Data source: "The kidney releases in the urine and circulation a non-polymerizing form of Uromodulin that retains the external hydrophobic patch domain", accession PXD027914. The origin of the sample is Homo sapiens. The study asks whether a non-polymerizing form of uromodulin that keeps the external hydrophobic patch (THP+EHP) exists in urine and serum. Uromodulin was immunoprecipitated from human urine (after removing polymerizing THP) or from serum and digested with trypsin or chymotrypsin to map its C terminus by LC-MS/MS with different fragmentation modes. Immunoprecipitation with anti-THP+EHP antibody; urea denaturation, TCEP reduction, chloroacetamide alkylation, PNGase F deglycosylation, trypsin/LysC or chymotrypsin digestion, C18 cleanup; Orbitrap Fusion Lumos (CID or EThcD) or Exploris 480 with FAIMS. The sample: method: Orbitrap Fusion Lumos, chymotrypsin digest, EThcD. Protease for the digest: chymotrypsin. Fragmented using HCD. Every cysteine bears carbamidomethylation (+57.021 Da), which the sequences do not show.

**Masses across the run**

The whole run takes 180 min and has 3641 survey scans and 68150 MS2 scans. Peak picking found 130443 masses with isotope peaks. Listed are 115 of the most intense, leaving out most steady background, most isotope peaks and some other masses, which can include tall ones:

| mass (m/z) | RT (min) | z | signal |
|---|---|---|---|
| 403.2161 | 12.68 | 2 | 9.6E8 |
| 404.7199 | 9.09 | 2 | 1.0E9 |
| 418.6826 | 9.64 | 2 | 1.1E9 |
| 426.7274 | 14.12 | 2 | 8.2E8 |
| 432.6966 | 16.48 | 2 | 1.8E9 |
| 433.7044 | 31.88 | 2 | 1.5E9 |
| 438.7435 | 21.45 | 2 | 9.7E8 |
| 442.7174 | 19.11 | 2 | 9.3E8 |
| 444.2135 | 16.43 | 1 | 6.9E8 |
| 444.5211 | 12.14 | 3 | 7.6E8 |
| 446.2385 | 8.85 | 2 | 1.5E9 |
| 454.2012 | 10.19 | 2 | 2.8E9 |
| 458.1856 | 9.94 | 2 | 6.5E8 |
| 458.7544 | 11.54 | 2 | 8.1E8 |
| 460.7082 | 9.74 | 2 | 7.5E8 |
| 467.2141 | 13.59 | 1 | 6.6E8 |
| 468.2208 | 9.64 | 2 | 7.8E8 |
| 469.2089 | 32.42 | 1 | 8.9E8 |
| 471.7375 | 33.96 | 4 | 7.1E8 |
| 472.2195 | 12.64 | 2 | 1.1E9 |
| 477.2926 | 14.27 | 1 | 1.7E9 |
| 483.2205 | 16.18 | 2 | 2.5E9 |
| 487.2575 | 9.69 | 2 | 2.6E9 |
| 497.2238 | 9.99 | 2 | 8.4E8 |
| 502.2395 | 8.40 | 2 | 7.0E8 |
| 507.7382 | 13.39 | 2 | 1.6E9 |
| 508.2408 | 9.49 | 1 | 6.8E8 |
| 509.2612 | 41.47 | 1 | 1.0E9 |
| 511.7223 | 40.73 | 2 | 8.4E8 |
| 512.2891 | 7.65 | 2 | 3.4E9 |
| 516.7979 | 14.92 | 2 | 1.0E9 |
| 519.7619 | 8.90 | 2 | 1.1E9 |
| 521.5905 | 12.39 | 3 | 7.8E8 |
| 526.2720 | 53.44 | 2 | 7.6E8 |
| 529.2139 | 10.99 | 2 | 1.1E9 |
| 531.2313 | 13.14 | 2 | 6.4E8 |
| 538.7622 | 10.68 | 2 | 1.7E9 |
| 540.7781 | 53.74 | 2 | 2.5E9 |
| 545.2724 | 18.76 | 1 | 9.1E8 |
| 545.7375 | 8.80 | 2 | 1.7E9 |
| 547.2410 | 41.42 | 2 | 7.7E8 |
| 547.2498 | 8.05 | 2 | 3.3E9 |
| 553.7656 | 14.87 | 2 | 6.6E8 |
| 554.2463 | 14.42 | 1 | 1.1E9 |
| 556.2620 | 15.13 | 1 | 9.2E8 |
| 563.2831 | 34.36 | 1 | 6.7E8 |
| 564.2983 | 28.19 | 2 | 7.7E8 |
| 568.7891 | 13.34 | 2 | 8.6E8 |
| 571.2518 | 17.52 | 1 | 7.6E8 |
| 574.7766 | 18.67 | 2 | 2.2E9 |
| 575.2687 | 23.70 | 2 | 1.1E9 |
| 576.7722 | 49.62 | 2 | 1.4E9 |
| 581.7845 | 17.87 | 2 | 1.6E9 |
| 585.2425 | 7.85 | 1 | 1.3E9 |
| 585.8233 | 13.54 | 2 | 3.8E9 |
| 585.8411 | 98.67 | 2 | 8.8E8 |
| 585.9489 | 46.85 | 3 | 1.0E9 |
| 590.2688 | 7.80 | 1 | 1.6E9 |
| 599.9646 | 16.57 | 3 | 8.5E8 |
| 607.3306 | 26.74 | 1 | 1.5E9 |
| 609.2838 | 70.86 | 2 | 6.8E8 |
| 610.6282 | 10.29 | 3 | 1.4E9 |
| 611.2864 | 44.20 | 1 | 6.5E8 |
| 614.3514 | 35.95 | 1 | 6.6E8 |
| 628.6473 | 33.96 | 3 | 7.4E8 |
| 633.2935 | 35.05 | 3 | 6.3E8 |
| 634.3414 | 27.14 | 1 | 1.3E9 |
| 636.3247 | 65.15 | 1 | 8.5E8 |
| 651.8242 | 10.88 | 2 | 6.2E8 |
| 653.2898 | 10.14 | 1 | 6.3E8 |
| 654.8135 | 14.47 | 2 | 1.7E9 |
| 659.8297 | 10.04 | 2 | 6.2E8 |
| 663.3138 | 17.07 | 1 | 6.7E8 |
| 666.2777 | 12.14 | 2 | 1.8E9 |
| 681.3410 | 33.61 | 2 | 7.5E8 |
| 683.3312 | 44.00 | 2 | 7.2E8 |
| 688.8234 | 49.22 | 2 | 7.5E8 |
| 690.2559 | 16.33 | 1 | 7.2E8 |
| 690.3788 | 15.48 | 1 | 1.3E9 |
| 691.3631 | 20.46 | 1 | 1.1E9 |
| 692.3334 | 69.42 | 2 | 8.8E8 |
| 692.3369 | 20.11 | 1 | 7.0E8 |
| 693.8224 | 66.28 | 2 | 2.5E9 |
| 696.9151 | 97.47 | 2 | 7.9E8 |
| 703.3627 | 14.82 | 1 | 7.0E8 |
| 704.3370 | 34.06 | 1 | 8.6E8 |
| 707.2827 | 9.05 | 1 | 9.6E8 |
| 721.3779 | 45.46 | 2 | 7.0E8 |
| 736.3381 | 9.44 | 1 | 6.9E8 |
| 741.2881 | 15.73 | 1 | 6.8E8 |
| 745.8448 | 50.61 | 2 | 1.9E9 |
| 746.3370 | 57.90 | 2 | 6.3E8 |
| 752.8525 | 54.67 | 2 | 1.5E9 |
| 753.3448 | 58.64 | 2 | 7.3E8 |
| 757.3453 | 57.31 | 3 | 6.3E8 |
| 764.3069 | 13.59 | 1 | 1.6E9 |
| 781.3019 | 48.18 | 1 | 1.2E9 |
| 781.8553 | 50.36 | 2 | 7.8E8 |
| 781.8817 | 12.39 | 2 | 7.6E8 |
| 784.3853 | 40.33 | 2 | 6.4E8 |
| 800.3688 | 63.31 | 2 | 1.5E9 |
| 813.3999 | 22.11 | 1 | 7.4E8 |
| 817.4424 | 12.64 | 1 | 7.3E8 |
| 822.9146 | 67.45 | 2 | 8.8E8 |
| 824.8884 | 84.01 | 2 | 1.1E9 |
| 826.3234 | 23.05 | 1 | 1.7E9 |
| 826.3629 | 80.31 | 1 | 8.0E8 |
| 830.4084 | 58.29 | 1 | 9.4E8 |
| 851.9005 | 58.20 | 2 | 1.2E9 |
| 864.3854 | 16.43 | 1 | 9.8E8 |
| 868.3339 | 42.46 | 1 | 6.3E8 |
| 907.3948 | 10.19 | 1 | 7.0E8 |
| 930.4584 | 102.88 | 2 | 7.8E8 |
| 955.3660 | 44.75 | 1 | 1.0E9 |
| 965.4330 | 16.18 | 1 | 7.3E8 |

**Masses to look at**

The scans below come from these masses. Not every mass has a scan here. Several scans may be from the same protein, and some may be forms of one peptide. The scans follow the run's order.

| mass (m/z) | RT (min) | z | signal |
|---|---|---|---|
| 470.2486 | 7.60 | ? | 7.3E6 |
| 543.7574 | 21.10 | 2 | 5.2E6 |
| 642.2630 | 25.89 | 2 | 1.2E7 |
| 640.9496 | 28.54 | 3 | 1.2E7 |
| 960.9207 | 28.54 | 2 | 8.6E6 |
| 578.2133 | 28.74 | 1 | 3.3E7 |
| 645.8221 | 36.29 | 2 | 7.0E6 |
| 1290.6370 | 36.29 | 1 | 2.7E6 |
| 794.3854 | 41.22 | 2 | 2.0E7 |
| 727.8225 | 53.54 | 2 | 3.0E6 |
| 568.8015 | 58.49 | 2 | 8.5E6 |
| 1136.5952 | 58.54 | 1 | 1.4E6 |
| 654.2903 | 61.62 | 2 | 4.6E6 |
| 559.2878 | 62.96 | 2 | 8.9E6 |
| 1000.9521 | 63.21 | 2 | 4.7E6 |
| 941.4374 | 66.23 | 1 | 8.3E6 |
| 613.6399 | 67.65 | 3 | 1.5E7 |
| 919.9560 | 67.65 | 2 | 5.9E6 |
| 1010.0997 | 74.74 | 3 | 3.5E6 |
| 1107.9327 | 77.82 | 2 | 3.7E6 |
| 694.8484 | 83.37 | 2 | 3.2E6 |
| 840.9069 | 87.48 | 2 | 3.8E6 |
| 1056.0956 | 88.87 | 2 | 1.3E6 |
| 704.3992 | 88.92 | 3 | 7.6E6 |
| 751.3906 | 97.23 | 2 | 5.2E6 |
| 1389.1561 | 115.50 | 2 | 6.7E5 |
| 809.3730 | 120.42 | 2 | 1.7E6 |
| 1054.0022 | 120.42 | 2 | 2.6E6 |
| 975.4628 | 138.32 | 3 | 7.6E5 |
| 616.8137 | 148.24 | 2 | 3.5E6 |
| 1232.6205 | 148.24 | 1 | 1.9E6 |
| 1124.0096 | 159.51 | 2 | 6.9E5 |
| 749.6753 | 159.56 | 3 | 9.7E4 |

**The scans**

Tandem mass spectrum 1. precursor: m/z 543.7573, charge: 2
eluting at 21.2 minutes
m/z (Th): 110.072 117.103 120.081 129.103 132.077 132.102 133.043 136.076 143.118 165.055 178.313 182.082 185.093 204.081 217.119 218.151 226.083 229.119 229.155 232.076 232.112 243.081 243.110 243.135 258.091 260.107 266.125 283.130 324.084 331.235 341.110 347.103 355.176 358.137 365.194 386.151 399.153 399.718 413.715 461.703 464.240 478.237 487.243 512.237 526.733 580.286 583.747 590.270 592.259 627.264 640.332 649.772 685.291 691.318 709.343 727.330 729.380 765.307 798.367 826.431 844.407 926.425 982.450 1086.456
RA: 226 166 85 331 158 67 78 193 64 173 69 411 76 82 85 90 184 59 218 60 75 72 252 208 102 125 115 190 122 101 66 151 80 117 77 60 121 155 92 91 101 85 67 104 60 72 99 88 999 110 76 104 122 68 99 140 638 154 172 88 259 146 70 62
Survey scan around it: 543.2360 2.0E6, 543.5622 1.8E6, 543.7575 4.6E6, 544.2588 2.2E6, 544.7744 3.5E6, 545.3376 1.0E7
Assignment: NQDPADDLKA
How sure: high
Runners-up: nothing close
From: IgGFc-binding protein (FCGBP, Q9Y6R7)
Peak labels: y7 at 729.380, y8 at 844.407, b2 at 243.110, b2-NH3 at 226.083, b3 at 358.137, y3 at 331.235, y2 at 218.151, y7++ at 365.194, b3-NH3 at 341.110

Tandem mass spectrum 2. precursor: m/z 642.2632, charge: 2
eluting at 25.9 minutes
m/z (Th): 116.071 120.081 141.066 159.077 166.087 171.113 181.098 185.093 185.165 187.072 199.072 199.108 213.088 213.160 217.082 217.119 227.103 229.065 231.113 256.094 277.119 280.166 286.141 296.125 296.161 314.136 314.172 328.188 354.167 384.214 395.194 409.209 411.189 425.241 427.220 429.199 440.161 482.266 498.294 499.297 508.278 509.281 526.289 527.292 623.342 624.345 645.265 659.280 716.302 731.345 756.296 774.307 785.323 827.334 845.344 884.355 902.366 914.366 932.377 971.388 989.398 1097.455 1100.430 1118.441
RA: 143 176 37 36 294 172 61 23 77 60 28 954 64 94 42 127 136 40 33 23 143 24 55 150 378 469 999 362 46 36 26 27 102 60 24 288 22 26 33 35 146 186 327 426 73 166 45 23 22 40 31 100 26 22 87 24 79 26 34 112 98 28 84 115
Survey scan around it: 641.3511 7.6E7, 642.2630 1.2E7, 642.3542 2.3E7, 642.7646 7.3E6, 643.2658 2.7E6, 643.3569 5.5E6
Assignment: AN[Deamidated]GTYHEAGSEF
How sure: very high
Runners-up: nothing close
From: IgGFc-binding protein (FCGBP, Q9Y6R7)
Peak labels: y1 at 166.087, imm. F at 120.081, y2-H2O at 277.119, b11 at 1118.441, b10-H2O at 971.388, b7 at 774.307, b10 at 989.398, b8 at 845.344, b11-H2O at 1100.430, b9 at 902.366, b2 at 187.072, b6 at 645.265, a2 at 159.077, b7-H2O at 756.296, y10 at 1097.455, b9-H2O at 884.355, b8-H2O at 827.334

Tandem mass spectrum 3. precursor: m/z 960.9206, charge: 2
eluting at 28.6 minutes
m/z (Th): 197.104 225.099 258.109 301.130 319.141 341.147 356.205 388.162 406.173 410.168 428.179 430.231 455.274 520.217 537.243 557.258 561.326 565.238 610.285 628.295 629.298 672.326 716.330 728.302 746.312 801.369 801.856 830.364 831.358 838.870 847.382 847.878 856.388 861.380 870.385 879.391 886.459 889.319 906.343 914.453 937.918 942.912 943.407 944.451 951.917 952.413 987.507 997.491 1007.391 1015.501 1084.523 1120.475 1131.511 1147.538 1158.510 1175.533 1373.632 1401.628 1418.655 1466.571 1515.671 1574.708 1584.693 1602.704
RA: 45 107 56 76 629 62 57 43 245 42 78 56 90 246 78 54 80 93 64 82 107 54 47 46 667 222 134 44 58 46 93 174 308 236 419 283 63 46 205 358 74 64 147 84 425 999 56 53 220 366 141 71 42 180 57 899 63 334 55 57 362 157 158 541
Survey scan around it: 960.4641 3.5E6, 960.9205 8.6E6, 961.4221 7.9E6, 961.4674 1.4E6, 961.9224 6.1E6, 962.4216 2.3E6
Assignment: RAQVGCEITCPENSHY
How sure: very high
Runners-up: nothing close
From: IgGFc-binding protein (FCGBP, Q9Y6R7)
Peak labels: p-NH3++ at 952.413, b10 at 1175.533, y6 at 746.312, y2 at 319.141, b14 at 1602.704, p-H2O++ at 951.917, b15++ at 870.385, b9 at 1015.501, b13 at 1515.671, b8 at 914.453, b12 at 1401.628, y4 at 520.217, y3 at 406.173, b15-H2O++ at 861.380, b7 at 801.369, y8 at 1007.391, y7 at 906.343, a10 at 1147.538, b14-H2O at 1584.693, a14 at 1574.708, b14++ at 801.856, internal SH at 225.099, internal PENSH at 565.238, b4 at 455.274, internal PENS at 428.179, y2-H2O at 301.130, y9 at 1120.475, a8 at 886.459, a12 at 1373.632, internal PEN at 341.147, b3 at 356.205, y12 at 1466.571, b10-NH3 at 1158.510, a9 at 987.507, b6 at 672.326, b9-H2O at 997.491, y7-NH3 at 889.319, y6-H2O at 728.302, internal SH-CO at 197.104, y3-H2O at 388.162

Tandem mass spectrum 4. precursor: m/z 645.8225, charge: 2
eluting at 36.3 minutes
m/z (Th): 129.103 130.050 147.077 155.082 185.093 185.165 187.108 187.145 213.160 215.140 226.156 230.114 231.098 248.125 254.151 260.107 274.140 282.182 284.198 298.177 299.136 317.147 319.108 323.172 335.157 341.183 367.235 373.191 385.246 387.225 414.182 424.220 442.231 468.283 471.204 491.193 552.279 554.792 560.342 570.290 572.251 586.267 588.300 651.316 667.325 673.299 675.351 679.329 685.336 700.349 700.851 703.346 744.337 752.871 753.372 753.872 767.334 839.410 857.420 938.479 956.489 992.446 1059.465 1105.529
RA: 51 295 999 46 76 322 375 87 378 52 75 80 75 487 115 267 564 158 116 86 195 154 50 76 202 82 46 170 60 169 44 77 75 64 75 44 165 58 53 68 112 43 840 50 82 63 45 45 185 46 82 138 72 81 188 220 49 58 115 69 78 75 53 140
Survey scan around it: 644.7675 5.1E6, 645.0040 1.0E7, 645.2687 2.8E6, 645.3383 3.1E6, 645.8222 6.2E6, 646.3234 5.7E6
Assignment: VLATTGCPGVSTQ
How sure: very high
Runners-up: nothing close
From: IgGFc-binding protein (FCGBP, Q9Y6R7)
Peak labels: y1 at 147.077, y6 at 588.300, internal ATT at 274.140, y2 at 248.125, b2 at 213.160, internal VS at 187.108, a2 at 185.165, y1-NH3 at 130.050, y3 at 335.157, b7-H2O at 685.336, internal LATT at 387.225, y3-H2O at 317.147, b7 at 703.346, b3 at 284.198, internal PGV at 254.151, b9 at 857.420, internal PGVS at 341.183, y2-H2O at 230.114, b10 at 956.489, y2-NH3 at 231.098, internal PGVST at 442.231, b10-H2O at 938.479, y6-H2O at 570.290, b5-H2O at 468.283, b4 at 385.246, b9-H2O at 839.410, internal TGC at 319.108, b4-H2O at 367.235, internal PG at 155.082, a7 at 675.351, internal CPGV at 414.182

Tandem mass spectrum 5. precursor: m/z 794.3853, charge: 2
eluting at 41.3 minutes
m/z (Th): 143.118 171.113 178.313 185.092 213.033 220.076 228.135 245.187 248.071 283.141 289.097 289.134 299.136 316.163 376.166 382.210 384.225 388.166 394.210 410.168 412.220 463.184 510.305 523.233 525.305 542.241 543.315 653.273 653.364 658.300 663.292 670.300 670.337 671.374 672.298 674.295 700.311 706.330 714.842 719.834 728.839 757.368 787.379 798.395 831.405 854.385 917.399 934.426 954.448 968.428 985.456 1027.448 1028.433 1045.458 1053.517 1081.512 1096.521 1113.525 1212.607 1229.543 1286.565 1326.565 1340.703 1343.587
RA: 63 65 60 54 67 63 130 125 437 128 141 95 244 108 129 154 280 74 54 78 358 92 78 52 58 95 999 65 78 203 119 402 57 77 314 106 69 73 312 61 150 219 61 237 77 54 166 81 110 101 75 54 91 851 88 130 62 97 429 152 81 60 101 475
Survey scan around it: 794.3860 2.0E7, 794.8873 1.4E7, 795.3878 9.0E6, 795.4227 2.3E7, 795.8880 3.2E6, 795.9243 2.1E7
Assignment: SCKPGQVCQPSGGIL
How sure: very high
Runners-up: nothing close
From: IgGFc-binding protein (FCGBP, Q9Y6R7)
Peak labels: y6 at 543.315, b9 at 1045.458, b13 at 1343.587, b2 at 248.071, y12 at 1212.607, internal PGQVCQ at 670.300, internal PSGGI at 412.220, b13++ at 672.298, internal PSGG at 299.136, b7 at 757.368, b6 at 658.300, b8 at 917.399, internal PGQV at 382.210, b11 at 1229.543, b14++ at 728.839, internal CQ at 289.097, internal QV at 228.135, b3 at 376.166, internal PGQ at 283.141, y2 at 245.187, b13-H2O++ at 663.292, y13 at 1340.703, internal PGQVC at 542.241, internal CK at 289.134, b9-NH3 at 1028.433, b12 at 1286.565, y7-H2O at 653.364, y8 at 831.405, y7 at 671.374, internal QVC at 388.166, internal GI at 171.113, internal GI-CO at 143.118, a2 at 220.076, b14-H2O++ at 719.834, b13-NH3 at 1326.565, y6-H2O at 525.305, internal PS at 185.092, b9-H2O at 1027.448, b9++ at 523.233

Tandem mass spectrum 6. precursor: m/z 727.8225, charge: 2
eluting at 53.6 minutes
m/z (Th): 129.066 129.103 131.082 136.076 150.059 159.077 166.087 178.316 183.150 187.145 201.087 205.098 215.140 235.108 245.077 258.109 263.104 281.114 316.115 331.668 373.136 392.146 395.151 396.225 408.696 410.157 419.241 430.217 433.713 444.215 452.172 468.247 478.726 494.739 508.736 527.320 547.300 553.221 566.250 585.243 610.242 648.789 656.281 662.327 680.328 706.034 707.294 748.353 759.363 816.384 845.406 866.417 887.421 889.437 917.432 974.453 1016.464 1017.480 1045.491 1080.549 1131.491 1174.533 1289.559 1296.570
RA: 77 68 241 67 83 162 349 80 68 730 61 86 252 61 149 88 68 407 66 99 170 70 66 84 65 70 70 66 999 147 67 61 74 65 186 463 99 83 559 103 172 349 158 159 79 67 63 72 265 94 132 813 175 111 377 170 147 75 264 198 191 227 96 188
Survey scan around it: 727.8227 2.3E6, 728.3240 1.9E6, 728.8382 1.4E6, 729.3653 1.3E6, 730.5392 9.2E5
Assignment: SAPCHGPPLGAEN[Deamidated]F
How sure: very high
Runners-up: nothing close
From: IgGFc-binding protein (FCGBP, Q9Y6R7)
Peak labels: y2 at 281.114, b9 at 917.432, y1 at 166.087, y12++ at 648.789, b11 at 1045.491, a2 at 131.082, b12 at 1174.533, y12 at 1296.570, b6 at 610.242, internal GAEN[Deamidated] at 373.136, b10 at 974.453, b2 at 159.077, y8 at 845.406, a9 at 889.437, b13 at 1289.559, internal GAE at 258.109, b5 at 553.221, b10-H2O++ at 478.726, y7 at 748.353, y3-H2O at 392.146, y3 at 410.157, y2-H2O at 263.104, internal PCHG at 452.172, internal PCH at 395.151, internal AEN[Deamidated] at 316.115, b7 at 707.294, internal PLGAE at 468.247

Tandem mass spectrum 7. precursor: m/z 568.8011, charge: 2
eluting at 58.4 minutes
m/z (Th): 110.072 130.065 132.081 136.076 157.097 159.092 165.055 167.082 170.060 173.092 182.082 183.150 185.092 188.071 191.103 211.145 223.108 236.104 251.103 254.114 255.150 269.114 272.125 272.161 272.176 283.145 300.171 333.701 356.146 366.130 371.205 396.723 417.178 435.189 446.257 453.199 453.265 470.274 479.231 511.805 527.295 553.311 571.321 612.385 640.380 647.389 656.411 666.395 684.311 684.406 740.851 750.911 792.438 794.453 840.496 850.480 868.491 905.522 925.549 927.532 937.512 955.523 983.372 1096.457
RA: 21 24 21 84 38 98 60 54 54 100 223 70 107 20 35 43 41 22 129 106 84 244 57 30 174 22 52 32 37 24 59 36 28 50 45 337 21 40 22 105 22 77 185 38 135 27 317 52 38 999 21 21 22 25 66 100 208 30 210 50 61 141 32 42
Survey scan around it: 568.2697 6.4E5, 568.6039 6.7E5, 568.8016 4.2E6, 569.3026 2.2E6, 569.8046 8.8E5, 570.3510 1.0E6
Assignment: RVDVTLPSSY
How sure: very high
Runners-up: nothing close
From: IgGFc-binding protein (FCGBP, Q9Y6R7)
Peak labels: b6 at 684.406, y4 at 453.199, a6 at 656.411, y2 at 269.114, y1 at 182.082, b8 at 868.491, b5 at 571.321, b9 at 955.523, y2-H2O at 251.103, internal PS at 185.092, internal PSS-H2O at 254.114, b8-H2O at 850.480, imm. Y at 136.076, b5-H2O at 553.311, internal LP-CO at 183.150, a8 at 840.496, b9-H2O at 937.512, b3 at 371.205, internal PSS at 272.125, internal PS-H2O at 167.082, b6-H2O at 666.395, y4-H2O at 435.189, a9 at 927.532, internal LP at 211.145, b4 at 470.274, internal PS-CO at 157.097, y3 at 356.146, b6-H2O++ at 333.701

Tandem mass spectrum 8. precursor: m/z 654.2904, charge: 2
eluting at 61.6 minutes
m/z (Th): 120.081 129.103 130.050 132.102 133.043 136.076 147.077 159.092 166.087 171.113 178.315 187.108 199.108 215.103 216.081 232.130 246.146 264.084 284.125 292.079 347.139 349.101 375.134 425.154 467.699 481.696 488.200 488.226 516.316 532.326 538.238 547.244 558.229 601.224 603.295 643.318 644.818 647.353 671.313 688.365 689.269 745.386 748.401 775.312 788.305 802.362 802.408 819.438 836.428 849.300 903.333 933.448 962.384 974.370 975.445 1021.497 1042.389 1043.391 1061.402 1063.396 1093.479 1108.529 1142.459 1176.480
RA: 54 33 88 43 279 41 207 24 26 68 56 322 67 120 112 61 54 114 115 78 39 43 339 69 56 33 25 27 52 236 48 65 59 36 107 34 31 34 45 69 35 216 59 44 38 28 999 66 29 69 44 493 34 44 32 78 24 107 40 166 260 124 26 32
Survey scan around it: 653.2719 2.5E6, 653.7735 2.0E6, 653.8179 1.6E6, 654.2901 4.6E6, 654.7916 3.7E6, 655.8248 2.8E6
Assignment: DVCMGGGDRDIL
How sure: very high
Runners-up: nothing close
From: IgGFc-binding protein (FCGBP, Q9Y6R7)
Peak labels: y8 at 802.408, y9 at 933.448, b3 at 375.134, a2 at 187.108, imm. C(cam) at 133.043, y10 at 1093.479, y7 at 745.386, b10 at 1063.396, b2 at 215.103, internal CM-CO at 264.084, internal CM at 292.079, y6 at 688.365, y10++ at 547.244, y4 at 516.316, y10-H2O++ at 538.238, internal CMG at 349.101, y1 at 132.102, a3 at 347.139, b11 at 1176.480

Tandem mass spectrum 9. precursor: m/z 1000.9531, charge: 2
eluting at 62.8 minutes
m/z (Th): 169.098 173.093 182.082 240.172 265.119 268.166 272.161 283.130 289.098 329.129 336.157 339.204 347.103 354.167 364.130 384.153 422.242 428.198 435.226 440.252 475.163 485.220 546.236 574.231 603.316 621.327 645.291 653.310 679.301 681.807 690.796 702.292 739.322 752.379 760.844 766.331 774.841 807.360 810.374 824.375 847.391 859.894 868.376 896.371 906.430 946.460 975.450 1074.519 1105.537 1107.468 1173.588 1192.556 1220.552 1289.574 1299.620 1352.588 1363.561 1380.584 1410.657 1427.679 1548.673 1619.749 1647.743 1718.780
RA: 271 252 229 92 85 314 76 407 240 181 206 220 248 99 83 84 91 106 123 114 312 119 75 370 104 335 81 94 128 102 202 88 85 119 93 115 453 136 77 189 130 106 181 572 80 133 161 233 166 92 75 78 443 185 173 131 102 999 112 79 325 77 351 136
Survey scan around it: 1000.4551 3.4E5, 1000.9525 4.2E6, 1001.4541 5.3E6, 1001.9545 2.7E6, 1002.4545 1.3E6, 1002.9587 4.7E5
Assignment: DACQVQGHPGGLCPAVATY
How sure: very high
Runners-up: nothing close
From: IgGFc-binding protein (FCGBP, Q9Y6R7)
Peak labels: b13 at 1380.584, b8 at 896.371, b15++ at 774.841, b12 at 1220.552, y2 at 283.130, b5 at 574.231, b16 at 1647.743, y6 at 621.327, b15 at 1548.673, internal PAV at 268.166, b4 at 475.163, internal PA at 169.098, internal AT at 173.093, b3 at 347.103, internal CQ at 289.098, y1 at 182.082, internal PAVA at 339.204, y3-H2O at 336.157, b13++ at 690.796, b16++ at 824.375, a8 at 868.376, internal CPA at 329.129, y13 at 1299.620, y11 at 1105.537, b17 at 1718.780, a13 at 1352.588, y4-H2O at 435.226, internal PGGLC at 485.220, b15-NH3++ at 766.331, internal PAVAT at 440.252, y14-NH3 at 1410.657, internal GLCP at 428.198, b17++ at 859.894, y6-H2O at 603.316, b13-NH3 at 1363.561, y3 at 354.167, b11 at 1107.468, b6 at 702.292, y2-H2O at 265.119, b14++ at 739.322, y14 at 1427.679, a12 at 1192.556, a16 at 1619.749, internal VAT at 272.161, a5 at 546.236

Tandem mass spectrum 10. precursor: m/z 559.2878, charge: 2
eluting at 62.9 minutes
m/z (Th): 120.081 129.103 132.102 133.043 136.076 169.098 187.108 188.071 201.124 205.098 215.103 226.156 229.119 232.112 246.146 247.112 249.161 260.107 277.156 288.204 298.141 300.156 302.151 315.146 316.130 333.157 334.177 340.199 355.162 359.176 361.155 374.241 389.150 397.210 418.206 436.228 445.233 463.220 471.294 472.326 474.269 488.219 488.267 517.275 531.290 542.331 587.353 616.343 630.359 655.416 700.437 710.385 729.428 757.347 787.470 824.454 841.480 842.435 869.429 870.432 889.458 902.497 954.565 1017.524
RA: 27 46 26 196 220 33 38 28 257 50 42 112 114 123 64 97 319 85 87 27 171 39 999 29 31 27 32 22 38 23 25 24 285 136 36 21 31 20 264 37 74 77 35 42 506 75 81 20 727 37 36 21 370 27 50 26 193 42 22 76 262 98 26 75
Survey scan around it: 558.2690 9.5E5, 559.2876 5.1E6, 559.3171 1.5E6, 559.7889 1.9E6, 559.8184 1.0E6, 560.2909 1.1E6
Assignment: DLCVVGGERL
How sure: very high
Runners-up: nothing close
From: IgGFc-binding protein (FCGBP, Q9Y6R7)
Peak labels: y6 at 630.359, y5 at 531.290, y7 at 729.428, b3 at 389.150, y8 at 889.458, a2 at 201.124, imm. C(cam) at 133.043, b2 at 229.119, b4 at 488.219, y4 at 474.269, y8++ at 445.233, y2 at 288.204, y1 at 132.102, a3 at 361.155, internal CVV at 359.176, y8-H2O++ at 436.228

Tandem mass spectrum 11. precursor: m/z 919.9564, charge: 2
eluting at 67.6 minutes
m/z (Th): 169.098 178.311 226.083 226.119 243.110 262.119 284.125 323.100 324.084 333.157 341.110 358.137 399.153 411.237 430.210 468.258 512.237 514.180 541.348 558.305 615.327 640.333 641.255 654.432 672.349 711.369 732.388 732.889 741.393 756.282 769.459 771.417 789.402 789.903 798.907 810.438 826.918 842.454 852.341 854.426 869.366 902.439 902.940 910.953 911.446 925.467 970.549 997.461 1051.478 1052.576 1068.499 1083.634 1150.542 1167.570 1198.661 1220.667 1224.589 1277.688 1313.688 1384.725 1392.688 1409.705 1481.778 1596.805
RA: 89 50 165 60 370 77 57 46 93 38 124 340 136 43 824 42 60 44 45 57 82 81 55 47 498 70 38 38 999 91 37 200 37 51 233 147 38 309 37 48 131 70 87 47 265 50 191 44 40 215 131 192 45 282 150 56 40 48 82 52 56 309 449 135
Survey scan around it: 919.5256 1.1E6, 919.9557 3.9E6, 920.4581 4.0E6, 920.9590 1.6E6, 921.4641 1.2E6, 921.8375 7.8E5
Relative to scan 1, the neutral mass is about 752.40 Da heavier. Shared peaks include that scan's b2 and b3. Moved by the same mass, divided by the ion's charge: scan 1's y2 to 970.549 (y10 here), y3 to 1083.634 (y11 here), y7 to 1481.778 (y15 here), y7++ to 741.393 (y15++ here), y8 to 1596.805 (y16 here).
Assignment: NQDPADDLKAVGGKPAGW
How sure: very high
Runners-up: nothing close
From: IgGFc-binding protein (FCGBP, Q9Y6R7)
Peak labels: y15++ at 741.393, y4 at 430.210, y7 at 672.349, y15 at 1481.778, b2 at 243.110, b3 at 358.137, y9 at 842.454, b14 at 1409.705, b11 at 1167.570, p-NH3++ at 911.446, y16++ at 798.907, y8 at 771.417, y11 at 1083.634, y10 at 970.549, b2-NH3 at 226.083, y12 at 1198.661, internal DPAD at 399.153, y16 at 1596.805, b8 at 869.366, b10 at 1068.499, b3-NH3 at 341.110, b7 at 756.282, internal PA at 169.098, y13 at 1313.688, y6 at 615.327, internal PADDLK at 640.333, y2 at 262.119, internal PADDL at 512.237, internal PAG at 226.119, y5 at 558.305, internal DPA at 284.125, b14-NH3 at 1392.688, b6 at 641.255, y14 at 1384.725, y16-H2O++ at 789.903, y17-NH3++ at 854.426, p-H2O++ at 910.953, b11-NH3 at 1150.542, b9 at 997.461, b10-NH3 at 1051.478, b12 at 1224.589, y15-H2O++ at 732.388, y15-H2O++ isotope at 732.889, y3 at 333.157, b16++ at 789.402, b8-NH3 at 852.341

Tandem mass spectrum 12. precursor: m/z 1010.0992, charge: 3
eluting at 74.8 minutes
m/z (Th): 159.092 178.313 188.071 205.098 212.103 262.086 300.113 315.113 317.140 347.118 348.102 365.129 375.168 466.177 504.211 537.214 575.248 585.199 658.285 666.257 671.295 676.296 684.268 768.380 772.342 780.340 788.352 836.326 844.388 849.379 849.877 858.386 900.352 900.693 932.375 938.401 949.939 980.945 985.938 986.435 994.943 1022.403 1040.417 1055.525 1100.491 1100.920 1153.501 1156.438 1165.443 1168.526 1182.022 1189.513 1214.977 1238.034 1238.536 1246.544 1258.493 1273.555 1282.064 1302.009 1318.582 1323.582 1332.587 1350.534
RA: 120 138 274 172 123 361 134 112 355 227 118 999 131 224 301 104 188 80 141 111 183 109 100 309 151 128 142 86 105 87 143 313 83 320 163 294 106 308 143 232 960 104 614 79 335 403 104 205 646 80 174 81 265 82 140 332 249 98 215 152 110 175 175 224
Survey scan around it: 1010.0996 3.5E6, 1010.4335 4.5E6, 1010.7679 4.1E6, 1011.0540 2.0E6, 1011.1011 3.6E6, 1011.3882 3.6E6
Assignment: CRPQETCKEQGGQGVCLPNYEATCW
How sure: very high
Runners-up: nothing close
From: IgGFc-binding protein (FCGBP, Q9Y6R7)
Peak labels: y2 at 365.129, b17++ at 994.943, y8 at 1040.417, internal TC at 262.086, b2 at 317.140, b19++ at 1100.491, b21++ at 1246.544, b15++ at 858.386, internal PNYE at 504.211, b16++ at 938.401, b17-NH3++ at 986.435, y2-H2O at 347.118, y3 at 466.177, b22++ at 1282.064, internal PNYEA at 575.248, b5 at 671.295, b23-H2O++ at 1323.582, b23++ at 1332.587, b20++ at 1182.022, y1 at 205.098, b7 at 932.375, b6 at 772.342, b15-NH3++ at 849.877, b17-H2O++ at 985.938, b21-NH3++ isotope at 1238.536, b2-NH3 at 300.113, internal PNY at 375.168, b13++ at 780.340, internal PN at 212.103, imm. W at 159.092, y5 at 666.257, internal PNYEAT at 676.296, y9 at 1153.501, y8-H2O at 1022.403, y4 at 537.214, b22-NH3++ at 1273.555, b15-H2O++ at 849.379, b21-NH3++ at 1238.034, b9 at 1189.513

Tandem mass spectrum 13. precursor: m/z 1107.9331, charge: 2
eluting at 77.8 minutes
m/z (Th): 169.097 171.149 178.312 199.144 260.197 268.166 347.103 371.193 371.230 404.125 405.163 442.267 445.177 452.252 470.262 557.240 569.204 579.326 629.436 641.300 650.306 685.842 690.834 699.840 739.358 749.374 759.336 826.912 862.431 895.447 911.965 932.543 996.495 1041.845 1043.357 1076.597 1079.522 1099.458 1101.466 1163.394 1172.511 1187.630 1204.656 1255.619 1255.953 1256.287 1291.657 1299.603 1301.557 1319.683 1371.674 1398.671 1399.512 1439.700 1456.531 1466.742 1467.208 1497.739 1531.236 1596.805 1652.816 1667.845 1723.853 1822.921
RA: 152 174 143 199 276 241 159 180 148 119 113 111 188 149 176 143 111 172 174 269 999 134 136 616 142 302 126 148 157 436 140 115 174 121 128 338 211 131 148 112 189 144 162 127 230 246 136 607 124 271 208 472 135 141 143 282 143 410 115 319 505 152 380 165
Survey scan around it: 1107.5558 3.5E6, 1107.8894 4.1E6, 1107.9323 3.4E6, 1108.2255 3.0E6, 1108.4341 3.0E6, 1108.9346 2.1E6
Assignment: TTPAVCEGPCVEGCQCDAGF
How sure: high
Runners-up: nothing close
From: IgGFc-binding protein (FCGBP, Q9Y6R7)
Peak labels: b11 at 1172.511, b4 at 371.193, b5 at 470.262, b5-H2O at 452.252, y13 at 1456.531, y12 at 1399.512, y9 at 1043.357, b7 at 759.336, b12 at 1301.557, y5 at 569.204
Probable second peptide in the scan: VVTAAHCGVTTSDVVVAGEFDQGSSSEKIQKL (3+), giving b2 at 199.144, y2 at 260.197, b4 at 371.230, b5 at 442.267, b6 at 579.326, y5 at 629.436, b7 at 739.358, b9 at 895.447, y8 at 932.543, b10 at 996.495, y10 at 1076.597, y11 at 1204.656, b13 at 1299.603, y12 at 1319.683, b14 at 1398.671, b15 at 1497.739, b16 at 1596.805, y15 at 1652.816, b17 at 1667.845, y16 at 1723.853, y17 at 1822.921

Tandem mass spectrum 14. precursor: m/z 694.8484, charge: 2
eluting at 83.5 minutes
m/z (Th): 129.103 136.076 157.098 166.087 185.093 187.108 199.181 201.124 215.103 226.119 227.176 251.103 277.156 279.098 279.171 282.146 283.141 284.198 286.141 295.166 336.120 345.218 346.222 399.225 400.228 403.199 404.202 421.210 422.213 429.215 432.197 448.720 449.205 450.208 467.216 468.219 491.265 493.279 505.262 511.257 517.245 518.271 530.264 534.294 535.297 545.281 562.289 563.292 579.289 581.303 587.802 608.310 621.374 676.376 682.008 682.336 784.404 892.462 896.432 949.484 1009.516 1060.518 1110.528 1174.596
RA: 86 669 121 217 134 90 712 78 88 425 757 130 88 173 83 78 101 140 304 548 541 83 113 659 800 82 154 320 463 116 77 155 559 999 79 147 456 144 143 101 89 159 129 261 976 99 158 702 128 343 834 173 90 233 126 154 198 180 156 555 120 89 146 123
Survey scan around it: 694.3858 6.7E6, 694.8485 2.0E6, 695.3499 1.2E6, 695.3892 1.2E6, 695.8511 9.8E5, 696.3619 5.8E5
Assignment: VDPQGPLKDCIF
How sure: very high
Runners-up: nothing close
From: IgGFc-binding protein (FCGBP, Q9Y6R7)
Peak labels: y10++ at 587.802, y8 at 949.484, y1 at 166.087, y7 at 892.462, b10 at 1110.528, y10-NH3++ at 579.289, y10 at 1174.596, a2 at 187.108, y9-NH3 at 1060.518, b2 at 215.103, y2 at 279.171

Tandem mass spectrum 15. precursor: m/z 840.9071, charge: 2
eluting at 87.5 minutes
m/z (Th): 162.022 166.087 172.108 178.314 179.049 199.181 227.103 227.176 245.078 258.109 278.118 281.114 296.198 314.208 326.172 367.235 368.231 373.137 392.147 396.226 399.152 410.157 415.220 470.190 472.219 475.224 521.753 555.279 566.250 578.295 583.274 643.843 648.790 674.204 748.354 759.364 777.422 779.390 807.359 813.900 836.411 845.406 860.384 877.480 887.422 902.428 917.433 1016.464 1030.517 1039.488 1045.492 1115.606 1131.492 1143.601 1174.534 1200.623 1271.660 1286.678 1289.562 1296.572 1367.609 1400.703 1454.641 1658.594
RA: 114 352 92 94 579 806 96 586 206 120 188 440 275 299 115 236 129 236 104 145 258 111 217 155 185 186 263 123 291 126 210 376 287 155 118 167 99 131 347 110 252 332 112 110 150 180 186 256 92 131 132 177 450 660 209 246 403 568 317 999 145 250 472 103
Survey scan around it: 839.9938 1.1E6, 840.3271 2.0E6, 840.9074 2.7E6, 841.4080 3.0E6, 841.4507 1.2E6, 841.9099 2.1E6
Against scan 6, this peptide measures about 226.17 Da heavier. Shared peaks include scan 6's y1, y2, y3, y7, y8, y12 and y12++. Moved by the same mass: that scan's b5 to 779.390 (b7 here), b6 to 836.411 (b8 here), b9 to 1143.601 (b11 here), b10 to 1200.623 (b12 here), b11 to 1271.660 (b13 here).
Assignment: LLSAPCHGPPLGAEN[Deamidated]F
How sure: very high
Runners-up: nothing close
From: IgGFc-binding protein (FCGBP, Q9Y6R7)
Peak labels: y12 at 1296.572, a2 at 199.181, b11 at 1143.601, b2 at 227.176, y14 at 1454.641, y2 at 281.114, b13 at 1271.660, y1 at 166.087, y8 at 845.406, b3 at 314.208, y12++ at 648.790, b3-H2O at 296.198, b8 at 836.411, b14 at 1400.703, b12 at 1200.623, b4-H2O at 367.235, internal GAEN[Deamidated] at 373.137, internal PLGAEN[Deamidated] at 583.274, internal EN[Deamidated] at 245.078, y9 at 902.428, a11 at 1115.606, y13 at 1367.609, b7 at 779.390, y10 at 1039.488, internal GAE at 258.109, y7 at 748.354, y3 at 410.157, y3-H2O at 392.147, b10 at 1030.517

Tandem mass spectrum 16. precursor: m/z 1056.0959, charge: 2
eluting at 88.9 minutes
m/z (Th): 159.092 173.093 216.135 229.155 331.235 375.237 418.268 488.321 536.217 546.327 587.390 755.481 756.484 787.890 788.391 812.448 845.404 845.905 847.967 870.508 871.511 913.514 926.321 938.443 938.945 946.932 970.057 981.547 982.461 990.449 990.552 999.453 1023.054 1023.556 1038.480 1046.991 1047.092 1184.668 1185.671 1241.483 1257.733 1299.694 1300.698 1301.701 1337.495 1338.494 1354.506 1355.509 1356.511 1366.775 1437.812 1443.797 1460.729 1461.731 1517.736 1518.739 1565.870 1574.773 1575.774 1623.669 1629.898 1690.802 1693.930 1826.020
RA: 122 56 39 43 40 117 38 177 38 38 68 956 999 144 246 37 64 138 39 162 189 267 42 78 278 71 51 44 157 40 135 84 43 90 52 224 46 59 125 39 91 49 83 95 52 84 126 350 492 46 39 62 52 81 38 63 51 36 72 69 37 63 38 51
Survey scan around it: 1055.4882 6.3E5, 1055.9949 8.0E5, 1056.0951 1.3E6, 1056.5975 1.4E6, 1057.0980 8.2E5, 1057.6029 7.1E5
Assignment: TALPVSVADGRISVAQGASKAL
How sure: high
Runners-up: nothing close
From: IgGFc-binding protein (FCGBP, Q9Y6R7)
Peak labels: y19++ at 913.514, b21++ at 990.552, y13 at 1257.733, y15 at 1443.797, b2 at 173.093, y20++ at 970.057, y19 at 1826.020, b16 at 1565.870, p-H2O++ at 1047.092, b14 at 1366.775, b21-H2O++ at 981.547, y3 at 331.235, b15 at 1437.812, b18 at 1693.930, y4 at 418.268, y6 at 546.327, y17 at 1629.898

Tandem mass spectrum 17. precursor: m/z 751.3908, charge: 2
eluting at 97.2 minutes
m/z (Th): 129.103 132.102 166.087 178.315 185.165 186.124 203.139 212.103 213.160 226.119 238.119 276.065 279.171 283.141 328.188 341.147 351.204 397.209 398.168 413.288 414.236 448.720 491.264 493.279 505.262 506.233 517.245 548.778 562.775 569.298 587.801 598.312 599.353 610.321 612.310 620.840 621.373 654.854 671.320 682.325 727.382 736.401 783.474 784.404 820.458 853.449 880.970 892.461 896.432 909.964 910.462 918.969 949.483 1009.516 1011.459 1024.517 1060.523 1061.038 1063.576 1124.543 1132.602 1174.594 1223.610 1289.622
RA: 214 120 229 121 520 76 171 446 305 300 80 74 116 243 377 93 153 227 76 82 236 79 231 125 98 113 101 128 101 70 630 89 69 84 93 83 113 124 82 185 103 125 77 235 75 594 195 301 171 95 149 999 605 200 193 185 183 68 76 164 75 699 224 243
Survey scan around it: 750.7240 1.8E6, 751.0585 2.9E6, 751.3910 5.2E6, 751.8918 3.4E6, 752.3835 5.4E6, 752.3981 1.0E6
Against scan 14, the neutral mass is about 113.08 Da heavier. Recurring here: that scan's y1, y2, y7, y8, y10 and y10++. Shifted by that mass: that scan's b2 to 328.188 (b3 here), b10 to 1223.610 (b11 here).
Assignment: LVDPQGPLKDCIF
How sure: very high
Runners-up: nothing close
From: IgGFc-binding protein (FCGBP, Q9Y6R7)
Peak labels: y10 at 1174.594, y10++ at 587.801, y8 at 949.483, a2 at 185.165, b3 at 328.188, b2 at 213.160, y7 at 892.461, internal PQG at 283.141, y11 at 1289.622, y1 at 166.087, b11 at 1223.610, y5 at 682.325, y9-NH3 at 1060.523, internal PQGPL at 493.279, y2 at 279.171, internal PQGPLK at 621.373, internal PLKDCI at 727.382, internal LKDC at 517.245, internal DPQ at 341.147, b11++ at 612.310, b6 at 610.321, internal DPQG at 398.168, b10 at 1063.576, b8 at 820.458

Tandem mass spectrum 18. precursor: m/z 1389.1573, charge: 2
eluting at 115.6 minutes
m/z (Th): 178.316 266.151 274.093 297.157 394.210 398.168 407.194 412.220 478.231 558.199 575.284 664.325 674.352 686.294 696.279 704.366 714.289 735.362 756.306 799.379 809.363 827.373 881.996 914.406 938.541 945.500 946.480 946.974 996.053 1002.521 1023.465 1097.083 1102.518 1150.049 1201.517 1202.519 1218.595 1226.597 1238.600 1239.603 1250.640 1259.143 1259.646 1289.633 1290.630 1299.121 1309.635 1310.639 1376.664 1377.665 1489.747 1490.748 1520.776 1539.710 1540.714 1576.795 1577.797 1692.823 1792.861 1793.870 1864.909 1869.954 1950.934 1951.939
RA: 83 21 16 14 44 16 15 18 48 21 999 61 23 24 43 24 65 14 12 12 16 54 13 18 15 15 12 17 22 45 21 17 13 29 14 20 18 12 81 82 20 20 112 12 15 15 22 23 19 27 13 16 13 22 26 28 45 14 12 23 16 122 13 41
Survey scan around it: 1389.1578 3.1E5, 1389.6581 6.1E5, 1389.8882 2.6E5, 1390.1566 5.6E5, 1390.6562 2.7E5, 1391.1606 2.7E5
Assignment: GGPDACGVISATDGPLAPCHGLVPPAQY
How sure: high
Runners-up: nothing close
From: IgGFc-binding protein (FCGBP, Q9Y6R7)
Peak labels: y5 at 575.284, y11 isotope at 1239.603, y11 at 1238.600, b8 at 714.289, internal PCHGLV at 664.325, b9 at 827.373, y4 at 478.231, y15 isotope at 1577.797, internal PPAQ at 394.210, b8-H2O at 696.279, y15 at 1576.795, b17 isotope at 1540.714, a8 at 686.294, y12 isotope at 1310.639, y17 isotope at 1793.870, y6 at 674.352, y12 at 1309.635, b17 at 1539.710, internal PPA at 266.151, b6 at 558.199, b13 isotope at 1202.519, b10 at 914.406, b9-H2O at 809.363, b5 at 398.168, b13 at 1201.517, internal PAQ at 297.157, y19 at 1950.934, a9 at 799.379, y17 at 1792.861

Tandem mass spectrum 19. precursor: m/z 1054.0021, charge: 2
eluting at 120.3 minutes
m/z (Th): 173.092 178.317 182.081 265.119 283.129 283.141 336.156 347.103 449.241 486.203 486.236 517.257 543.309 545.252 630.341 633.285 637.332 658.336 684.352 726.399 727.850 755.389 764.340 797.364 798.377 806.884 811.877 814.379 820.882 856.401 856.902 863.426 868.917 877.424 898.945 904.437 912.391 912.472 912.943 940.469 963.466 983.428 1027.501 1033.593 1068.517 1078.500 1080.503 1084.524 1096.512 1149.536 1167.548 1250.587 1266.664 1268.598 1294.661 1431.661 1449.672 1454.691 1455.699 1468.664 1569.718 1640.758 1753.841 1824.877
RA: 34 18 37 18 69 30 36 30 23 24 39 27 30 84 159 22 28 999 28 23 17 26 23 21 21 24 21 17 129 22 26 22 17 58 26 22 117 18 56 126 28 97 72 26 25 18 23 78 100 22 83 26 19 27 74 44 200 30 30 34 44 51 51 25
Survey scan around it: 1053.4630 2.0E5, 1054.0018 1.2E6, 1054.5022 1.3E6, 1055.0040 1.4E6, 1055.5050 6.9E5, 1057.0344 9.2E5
Assignment: DRCLLPGQSGPLCDALATY
How sure: very high
Runners-up: nothing close
From: IgGFc-binding protein (FCGBP, Q9Y6R7)
Peak labels: b5 at 658.336, y14 at 1449.672, a5 at 630.341, b15++ at 820.882, b8 at 940.469, b4 at 545.252, y11 at 1167.548, b10 at 1084.524, b12 at 1294.661, b9 at 1027.501, y2 at 283.129, b16++ at 877.424, b17++ at 912.943, b16 at 1753.841, b15 at 1640.758, b14 at 1569.718, y14-H2O at 1431.661, y1 at 182.081, y3-H2O at 336.156, internal AT at 173.092, internal CDA at 347.103, internal PGQ at 283.141, b13 at 1454.691, b13 isotope at 1455.699, internal RCLL at 543.309, b18++ at 963.466, a4 at 517.257, b6 at 755.389, b17 at 1824.877, internal PLCD at 486.203, y10 at 1080.503, y4-H2O at 449.241, b17-NH3++ at 904.437, y11-H2O at 1149.536, b15-H2O++ at 811.877, a12 at 1266.664, a8 at 912.472, y2-H2O at 265.119, b16-NH3++ at 868.917, b13++ at 727.850

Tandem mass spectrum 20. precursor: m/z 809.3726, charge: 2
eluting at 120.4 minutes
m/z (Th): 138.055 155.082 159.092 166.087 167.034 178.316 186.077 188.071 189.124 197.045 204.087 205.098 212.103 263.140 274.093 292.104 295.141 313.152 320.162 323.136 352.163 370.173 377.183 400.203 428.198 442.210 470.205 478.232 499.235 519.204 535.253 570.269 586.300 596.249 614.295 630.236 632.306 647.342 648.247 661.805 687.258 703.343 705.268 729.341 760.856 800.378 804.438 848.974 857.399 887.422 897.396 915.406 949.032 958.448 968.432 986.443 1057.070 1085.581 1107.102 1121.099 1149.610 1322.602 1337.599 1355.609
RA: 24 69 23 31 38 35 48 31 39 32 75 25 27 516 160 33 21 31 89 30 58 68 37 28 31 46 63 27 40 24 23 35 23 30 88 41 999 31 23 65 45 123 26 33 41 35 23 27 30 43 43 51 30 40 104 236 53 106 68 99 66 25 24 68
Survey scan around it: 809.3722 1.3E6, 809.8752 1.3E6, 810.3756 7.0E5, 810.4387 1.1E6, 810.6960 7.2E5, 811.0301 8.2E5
Assignment: EGPGFCGPLAPGTGGPF
How sure: very high
Runners-up: nothing close
From: IgGFc-binding protein (FCGBP, Q9Y6R7)
Peak labels: y7 at 632.306, y2 at 263.140, b10 at 986.443, y8 at 703.343, b10-H2O at 968.432, y3 at 320.162, y7-H2O at 614.295, internal GP at 155.082, b15 at 1355.609, internal PGTGG at 370.173, b5-H2O at 470.205, b9 at 915.406, b7-H2O at 687.258, b9-H2O at 897.396, b6-H2O at 630.236, a10 at 958.448, y4 at 377.183, internal PGTG at 313.152, y1 at 166.087, internal CGPL at 428.198, b4-H2O at 323.136, internal GPG at 212.103, y5 at 478.232, b7 at 705.268, internal GF at 205.098, internal PGFCG at 519.204, b15-H2O at 1337.599, b6 at 648.247, y6 at 535.253

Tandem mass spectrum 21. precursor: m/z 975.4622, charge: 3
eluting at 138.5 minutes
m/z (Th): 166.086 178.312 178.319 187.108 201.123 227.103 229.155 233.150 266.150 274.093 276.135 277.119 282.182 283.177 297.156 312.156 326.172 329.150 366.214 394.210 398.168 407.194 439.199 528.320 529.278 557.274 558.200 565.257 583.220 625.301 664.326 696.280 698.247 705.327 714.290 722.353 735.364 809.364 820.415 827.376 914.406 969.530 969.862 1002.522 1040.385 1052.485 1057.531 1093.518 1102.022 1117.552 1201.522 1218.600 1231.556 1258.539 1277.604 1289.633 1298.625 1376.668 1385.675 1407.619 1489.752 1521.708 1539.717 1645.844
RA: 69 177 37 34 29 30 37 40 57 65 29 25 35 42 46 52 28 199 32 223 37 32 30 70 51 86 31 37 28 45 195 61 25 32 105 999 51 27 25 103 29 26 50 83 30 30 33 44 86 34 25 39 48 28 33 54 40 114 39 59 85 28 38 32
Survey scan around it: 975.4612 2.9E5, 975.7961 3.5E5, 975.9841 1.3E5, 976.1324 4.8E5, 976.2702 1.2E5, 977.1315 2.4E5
Relative to scan 18, this peptide measures about 147.06 Da heavier. Recurring here: scan 18's b5, b6, b8, b9, b10, b13 and b17. Shifted by that mass: that scan's y4 to 625.301 (y5 here), y5 to 722.353 (y6 here), y11 to 1385.675 (y12 here).
Assignment: GGPDACGVISATDGPLAPCHGLVPPAQYF
How sure: high
Runners-up: nothing close
From: IgGFc-binding protein (FCGBP, Q9Y6R7)
Peak labels: y6 at 722.353, internal PPAQ at 394.210, y2 at 329.150, internal PCHGLV at 664.326, b8 at 714.290, b9 at 827.376, b23++ at 1102.022, internal PPAQY at 557.274, y1 at 166.086, b8-H2O at 696.280, internal PPA at 266.150, internal PAQ at 297.156, y5 at 625.301, b27++ at 1298.625, y12 at 1385.675, b17 at 1539.717, b5 at 398.168, internal PCHGL at 565.257, internal PLA at 282.182, y6-NH3 at 705.327, b6 at 558.200, b22++ at 1052.485, y3-H2O at 439.199, internal IS at 201.123, b10 at 914.406, b14 at 1258.539, b17-H2O at 1521.708, b9-H2O at 809.364, b13 at 1201.522

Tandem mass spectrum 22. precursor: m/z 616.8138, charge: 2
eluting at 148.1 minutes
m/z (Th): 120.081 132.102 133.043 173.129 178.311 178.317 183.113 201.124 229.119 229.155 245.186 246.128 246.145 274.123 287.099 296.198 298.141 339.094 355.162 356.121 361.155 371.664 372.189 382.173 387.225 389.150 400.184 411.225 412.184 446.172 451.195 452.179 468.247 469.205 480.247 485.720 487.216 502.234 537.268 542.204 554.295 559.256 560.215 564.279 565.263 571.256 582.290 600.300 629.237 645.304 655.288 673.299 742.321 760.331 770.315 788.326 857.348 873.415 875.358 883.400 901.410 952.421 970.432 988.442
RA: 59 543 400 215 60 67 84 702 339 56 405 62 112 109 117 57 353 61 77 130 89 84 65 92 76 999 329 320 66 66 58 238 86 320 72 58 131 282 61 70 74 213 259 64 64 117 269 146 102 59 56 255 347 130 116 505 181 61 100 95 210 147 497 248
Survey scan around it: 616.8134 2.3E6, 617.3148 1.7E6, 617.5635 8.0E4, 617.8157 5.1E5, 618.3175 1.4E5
Assignment: DLCLGGGN[Deamidated]LSIL
How sure: very high
Runners-up: nothing close
From: IgGFc-binding protein (FCGBP, Q9Y6R7)
Peak labels: b3 at 389.150, a2 at 201.124, y1 at 132.102, b8 at 788.326, b10-H2O at 970.432, y2 at 245.186, imm. C(cam) at 133.043, b2 at 229.119, b4 at 502.234, b7 at 673.299, b10 at 988.442, b5 at 559.256, b9 at 901.410, a8 at 760.331, internal GGGN[Deamidated] at 287.099, b8-H2O at 770.315, internal LC at 274.123, b9-H2O at 883.400, a3 at 361.155, internal LC-CO at 246.128, a9 at 873.415, a7 at 645.304, b7-H2O at 655.288

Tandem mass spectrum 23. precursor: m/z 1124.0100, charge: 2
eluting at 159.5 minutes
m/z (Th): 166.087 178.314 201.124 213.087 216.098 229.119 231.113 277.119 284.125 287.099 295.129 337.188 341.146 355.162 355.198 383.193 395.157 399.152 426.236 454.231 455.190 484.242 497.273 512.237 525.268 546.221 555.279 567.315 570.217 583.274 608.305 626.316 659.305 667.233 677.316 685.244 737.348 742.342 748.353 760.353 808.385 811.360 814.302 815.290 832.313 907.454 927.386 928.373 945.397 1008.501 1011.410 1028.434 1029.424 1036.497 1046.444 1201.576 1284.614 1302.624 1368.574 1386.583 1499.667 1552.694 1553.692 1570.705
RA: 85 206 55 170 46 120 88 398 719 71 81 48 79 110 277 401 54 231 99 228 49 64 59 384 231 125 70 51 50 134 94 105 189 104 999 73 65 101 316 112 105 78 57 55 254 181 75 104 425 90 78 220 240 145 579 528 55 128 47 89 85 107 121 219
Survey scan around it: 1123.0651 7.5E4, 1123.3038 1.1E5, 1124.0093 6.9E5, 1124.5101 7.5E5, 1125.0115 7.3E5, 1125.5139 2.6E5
Assignment: NGDPADDFLTPDGALAPDAVEF
How sure: very high
Runners-up: nothing close
From: IgGFc-binding protein (FCGBP, Q9Y6R7)
Peak labels: y6 at 677.316, internal DPA at 284.125, b10 at 1046.444, y12 at 1201.576, b9 at 945.397, internal PDAV at 383.193, y2-H2O at 277.119, internal PDAVE at 512.237, y7 at 748.353, b8 at 832.313, b10-NH3 at 1029.424, internal DPAD at 399.152, internal PDGALA at 525.268, internal PDGAL at 454.231, b10-H2O at 1028.434, b16 at 1570.705, y6-H2O at 659.305, internal DP at 213.087, y13 at 1302.624, internal PADDF at 546.221, b16-NH3 at 1553.692, internal VE at 229.119, internal APDA at 355.162, b16-H2O at 1552.694, b9-NH3 at 928.373, b7-H2O at 667.233, b14 at 1386.583, b15 at 1499.667, y1 at 166.087, y2 at 295.129, internal GDPA at 341.146, b9-H2O at 927.386, b7 at 685.244, b3 at 287.099, b8-H2O at 814.302, b8-NH3 at 815.290, internal VE-CO at 201.124, y13-H2O at 1284.614, b6 at 570.217, b5 at 455.190, b14-H2O at 1368.574

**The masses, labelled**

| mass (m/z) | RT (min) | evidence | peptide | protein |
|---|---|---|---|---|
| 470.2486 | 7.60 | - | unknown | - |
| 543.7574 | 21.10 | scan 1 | NQDPADDLKA | FCGBP |
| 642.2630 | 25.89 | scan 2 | AN[Deamidated]GTYHEAGSEF | FCGBP |
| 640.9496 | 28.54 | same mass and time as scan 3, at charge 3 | RAQVGCEITCPENSHY | FCGBP |
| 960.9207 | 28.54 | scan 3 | RAQVGCEITCPENSHY | FCGBP |
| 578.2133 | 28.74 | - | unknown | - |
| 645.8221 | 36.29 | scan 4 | VLATTGCPGVSTQ | FCGBP |
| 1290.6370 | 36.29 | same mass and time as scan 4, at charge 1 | VLATTGCPGVSTQ | FCGBP |
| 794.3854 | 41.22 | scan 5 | SCKPGQVCQPSGGIL | FCGBP |
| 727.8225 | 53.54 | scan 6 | SAPCHGPPLGAEN[Deamidated]F | FCGBP |
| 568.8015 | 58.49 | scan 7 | RVDVTLPSSY | FCGBP |
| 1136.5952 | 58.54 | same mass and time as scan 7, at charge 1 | RVDVTLPSSY | FCGBP |
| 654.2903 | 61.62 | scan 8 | DVCMGGGDRDIL | FCGBP |
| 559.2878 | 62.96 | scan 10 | DLCVVGGERL | FCGBP |
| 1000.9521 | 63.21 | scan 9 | DACQVQGHPGGLCPAVATY | FCGBP |
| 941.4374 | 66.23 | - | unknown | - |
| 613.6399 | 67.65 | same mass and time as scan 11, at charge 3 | NQDPADDLKAVGGKPAGW | FCGBP |
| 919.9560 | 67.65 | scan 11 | NQDPADDLKAVGGKPAGW | FCGBP |
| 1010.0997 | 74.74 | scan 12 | CRPQETCKEQGGQGVCLPNYEATCW | FCGBP |
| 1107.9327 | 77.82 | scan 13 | TTPAVCEGPCVEGCQCDAGF | FCGBP |
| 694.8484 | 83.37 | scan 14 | VDPQGPLKDCIF | FCGBP |
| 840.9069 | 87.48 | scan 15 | LLSAPCHGPPLGAEN[Deamidated]F | FCGBP |
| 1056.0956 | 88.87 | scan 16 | TALPVSVADGRISVAQGASKAL | FCGBP |
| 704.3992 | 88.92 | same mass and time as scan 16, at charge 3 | TALPVSVADGRISVAQGASKAL | FCGBP |
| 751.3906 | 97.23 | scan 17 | LVDPQGPLKDCIF | FCGBP |
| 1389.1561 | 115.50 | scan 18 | GGPDACGVISATDGPLAPCHGLVPPAQY | FCGBP |
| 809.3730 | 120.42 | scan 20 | EGPGFCGPLAPGTGGPF | FCGBP |
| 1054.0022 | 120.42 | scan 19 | DRCLLPGQSGPLCDALATY | FCGBP |
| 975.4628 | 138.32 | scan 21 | GGPDACGVISATDGPLAPCHGLVPPAQYF | FCGBP |
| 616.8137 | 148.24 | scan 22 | DLCLGGGN[Deamidated]LSIL | FCGBP |
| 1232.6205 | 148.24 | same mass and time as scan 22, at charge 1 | DLCLGGGN[Deamidated]LSIL | FCGBP |
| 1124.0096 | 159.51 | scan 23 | NGDPADDFLTPDGALAPDAVEF | FCGBP |
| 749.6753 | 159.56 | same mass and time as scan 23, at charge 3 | NGDPADDFLTPDGALAPDAVEF | FCGBP |

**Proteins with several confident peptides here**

- Scans 1, 2, 3, 4, 5, 6, 7, 8, 9, 10, 11, 12, 13, 14, 15, 16, 17, 18, 19, 20, 21, 22 and 23: 23 peptides of IgGFc-binding protein (FCGBP, Q9Y6R7). These scans cover residues 615-636, 703-712, 1094-1112, 1477-1501, 1623-1637, 1650-1674, 1698-1710, 1798-1807, 1873-1889, 1908-1919, 1941-1956, 1974-1993, 2011-2022, 2097-2112, 2215-2232, 2261-2289, 2295-2313 and 4163-4184 of its 5405 residues.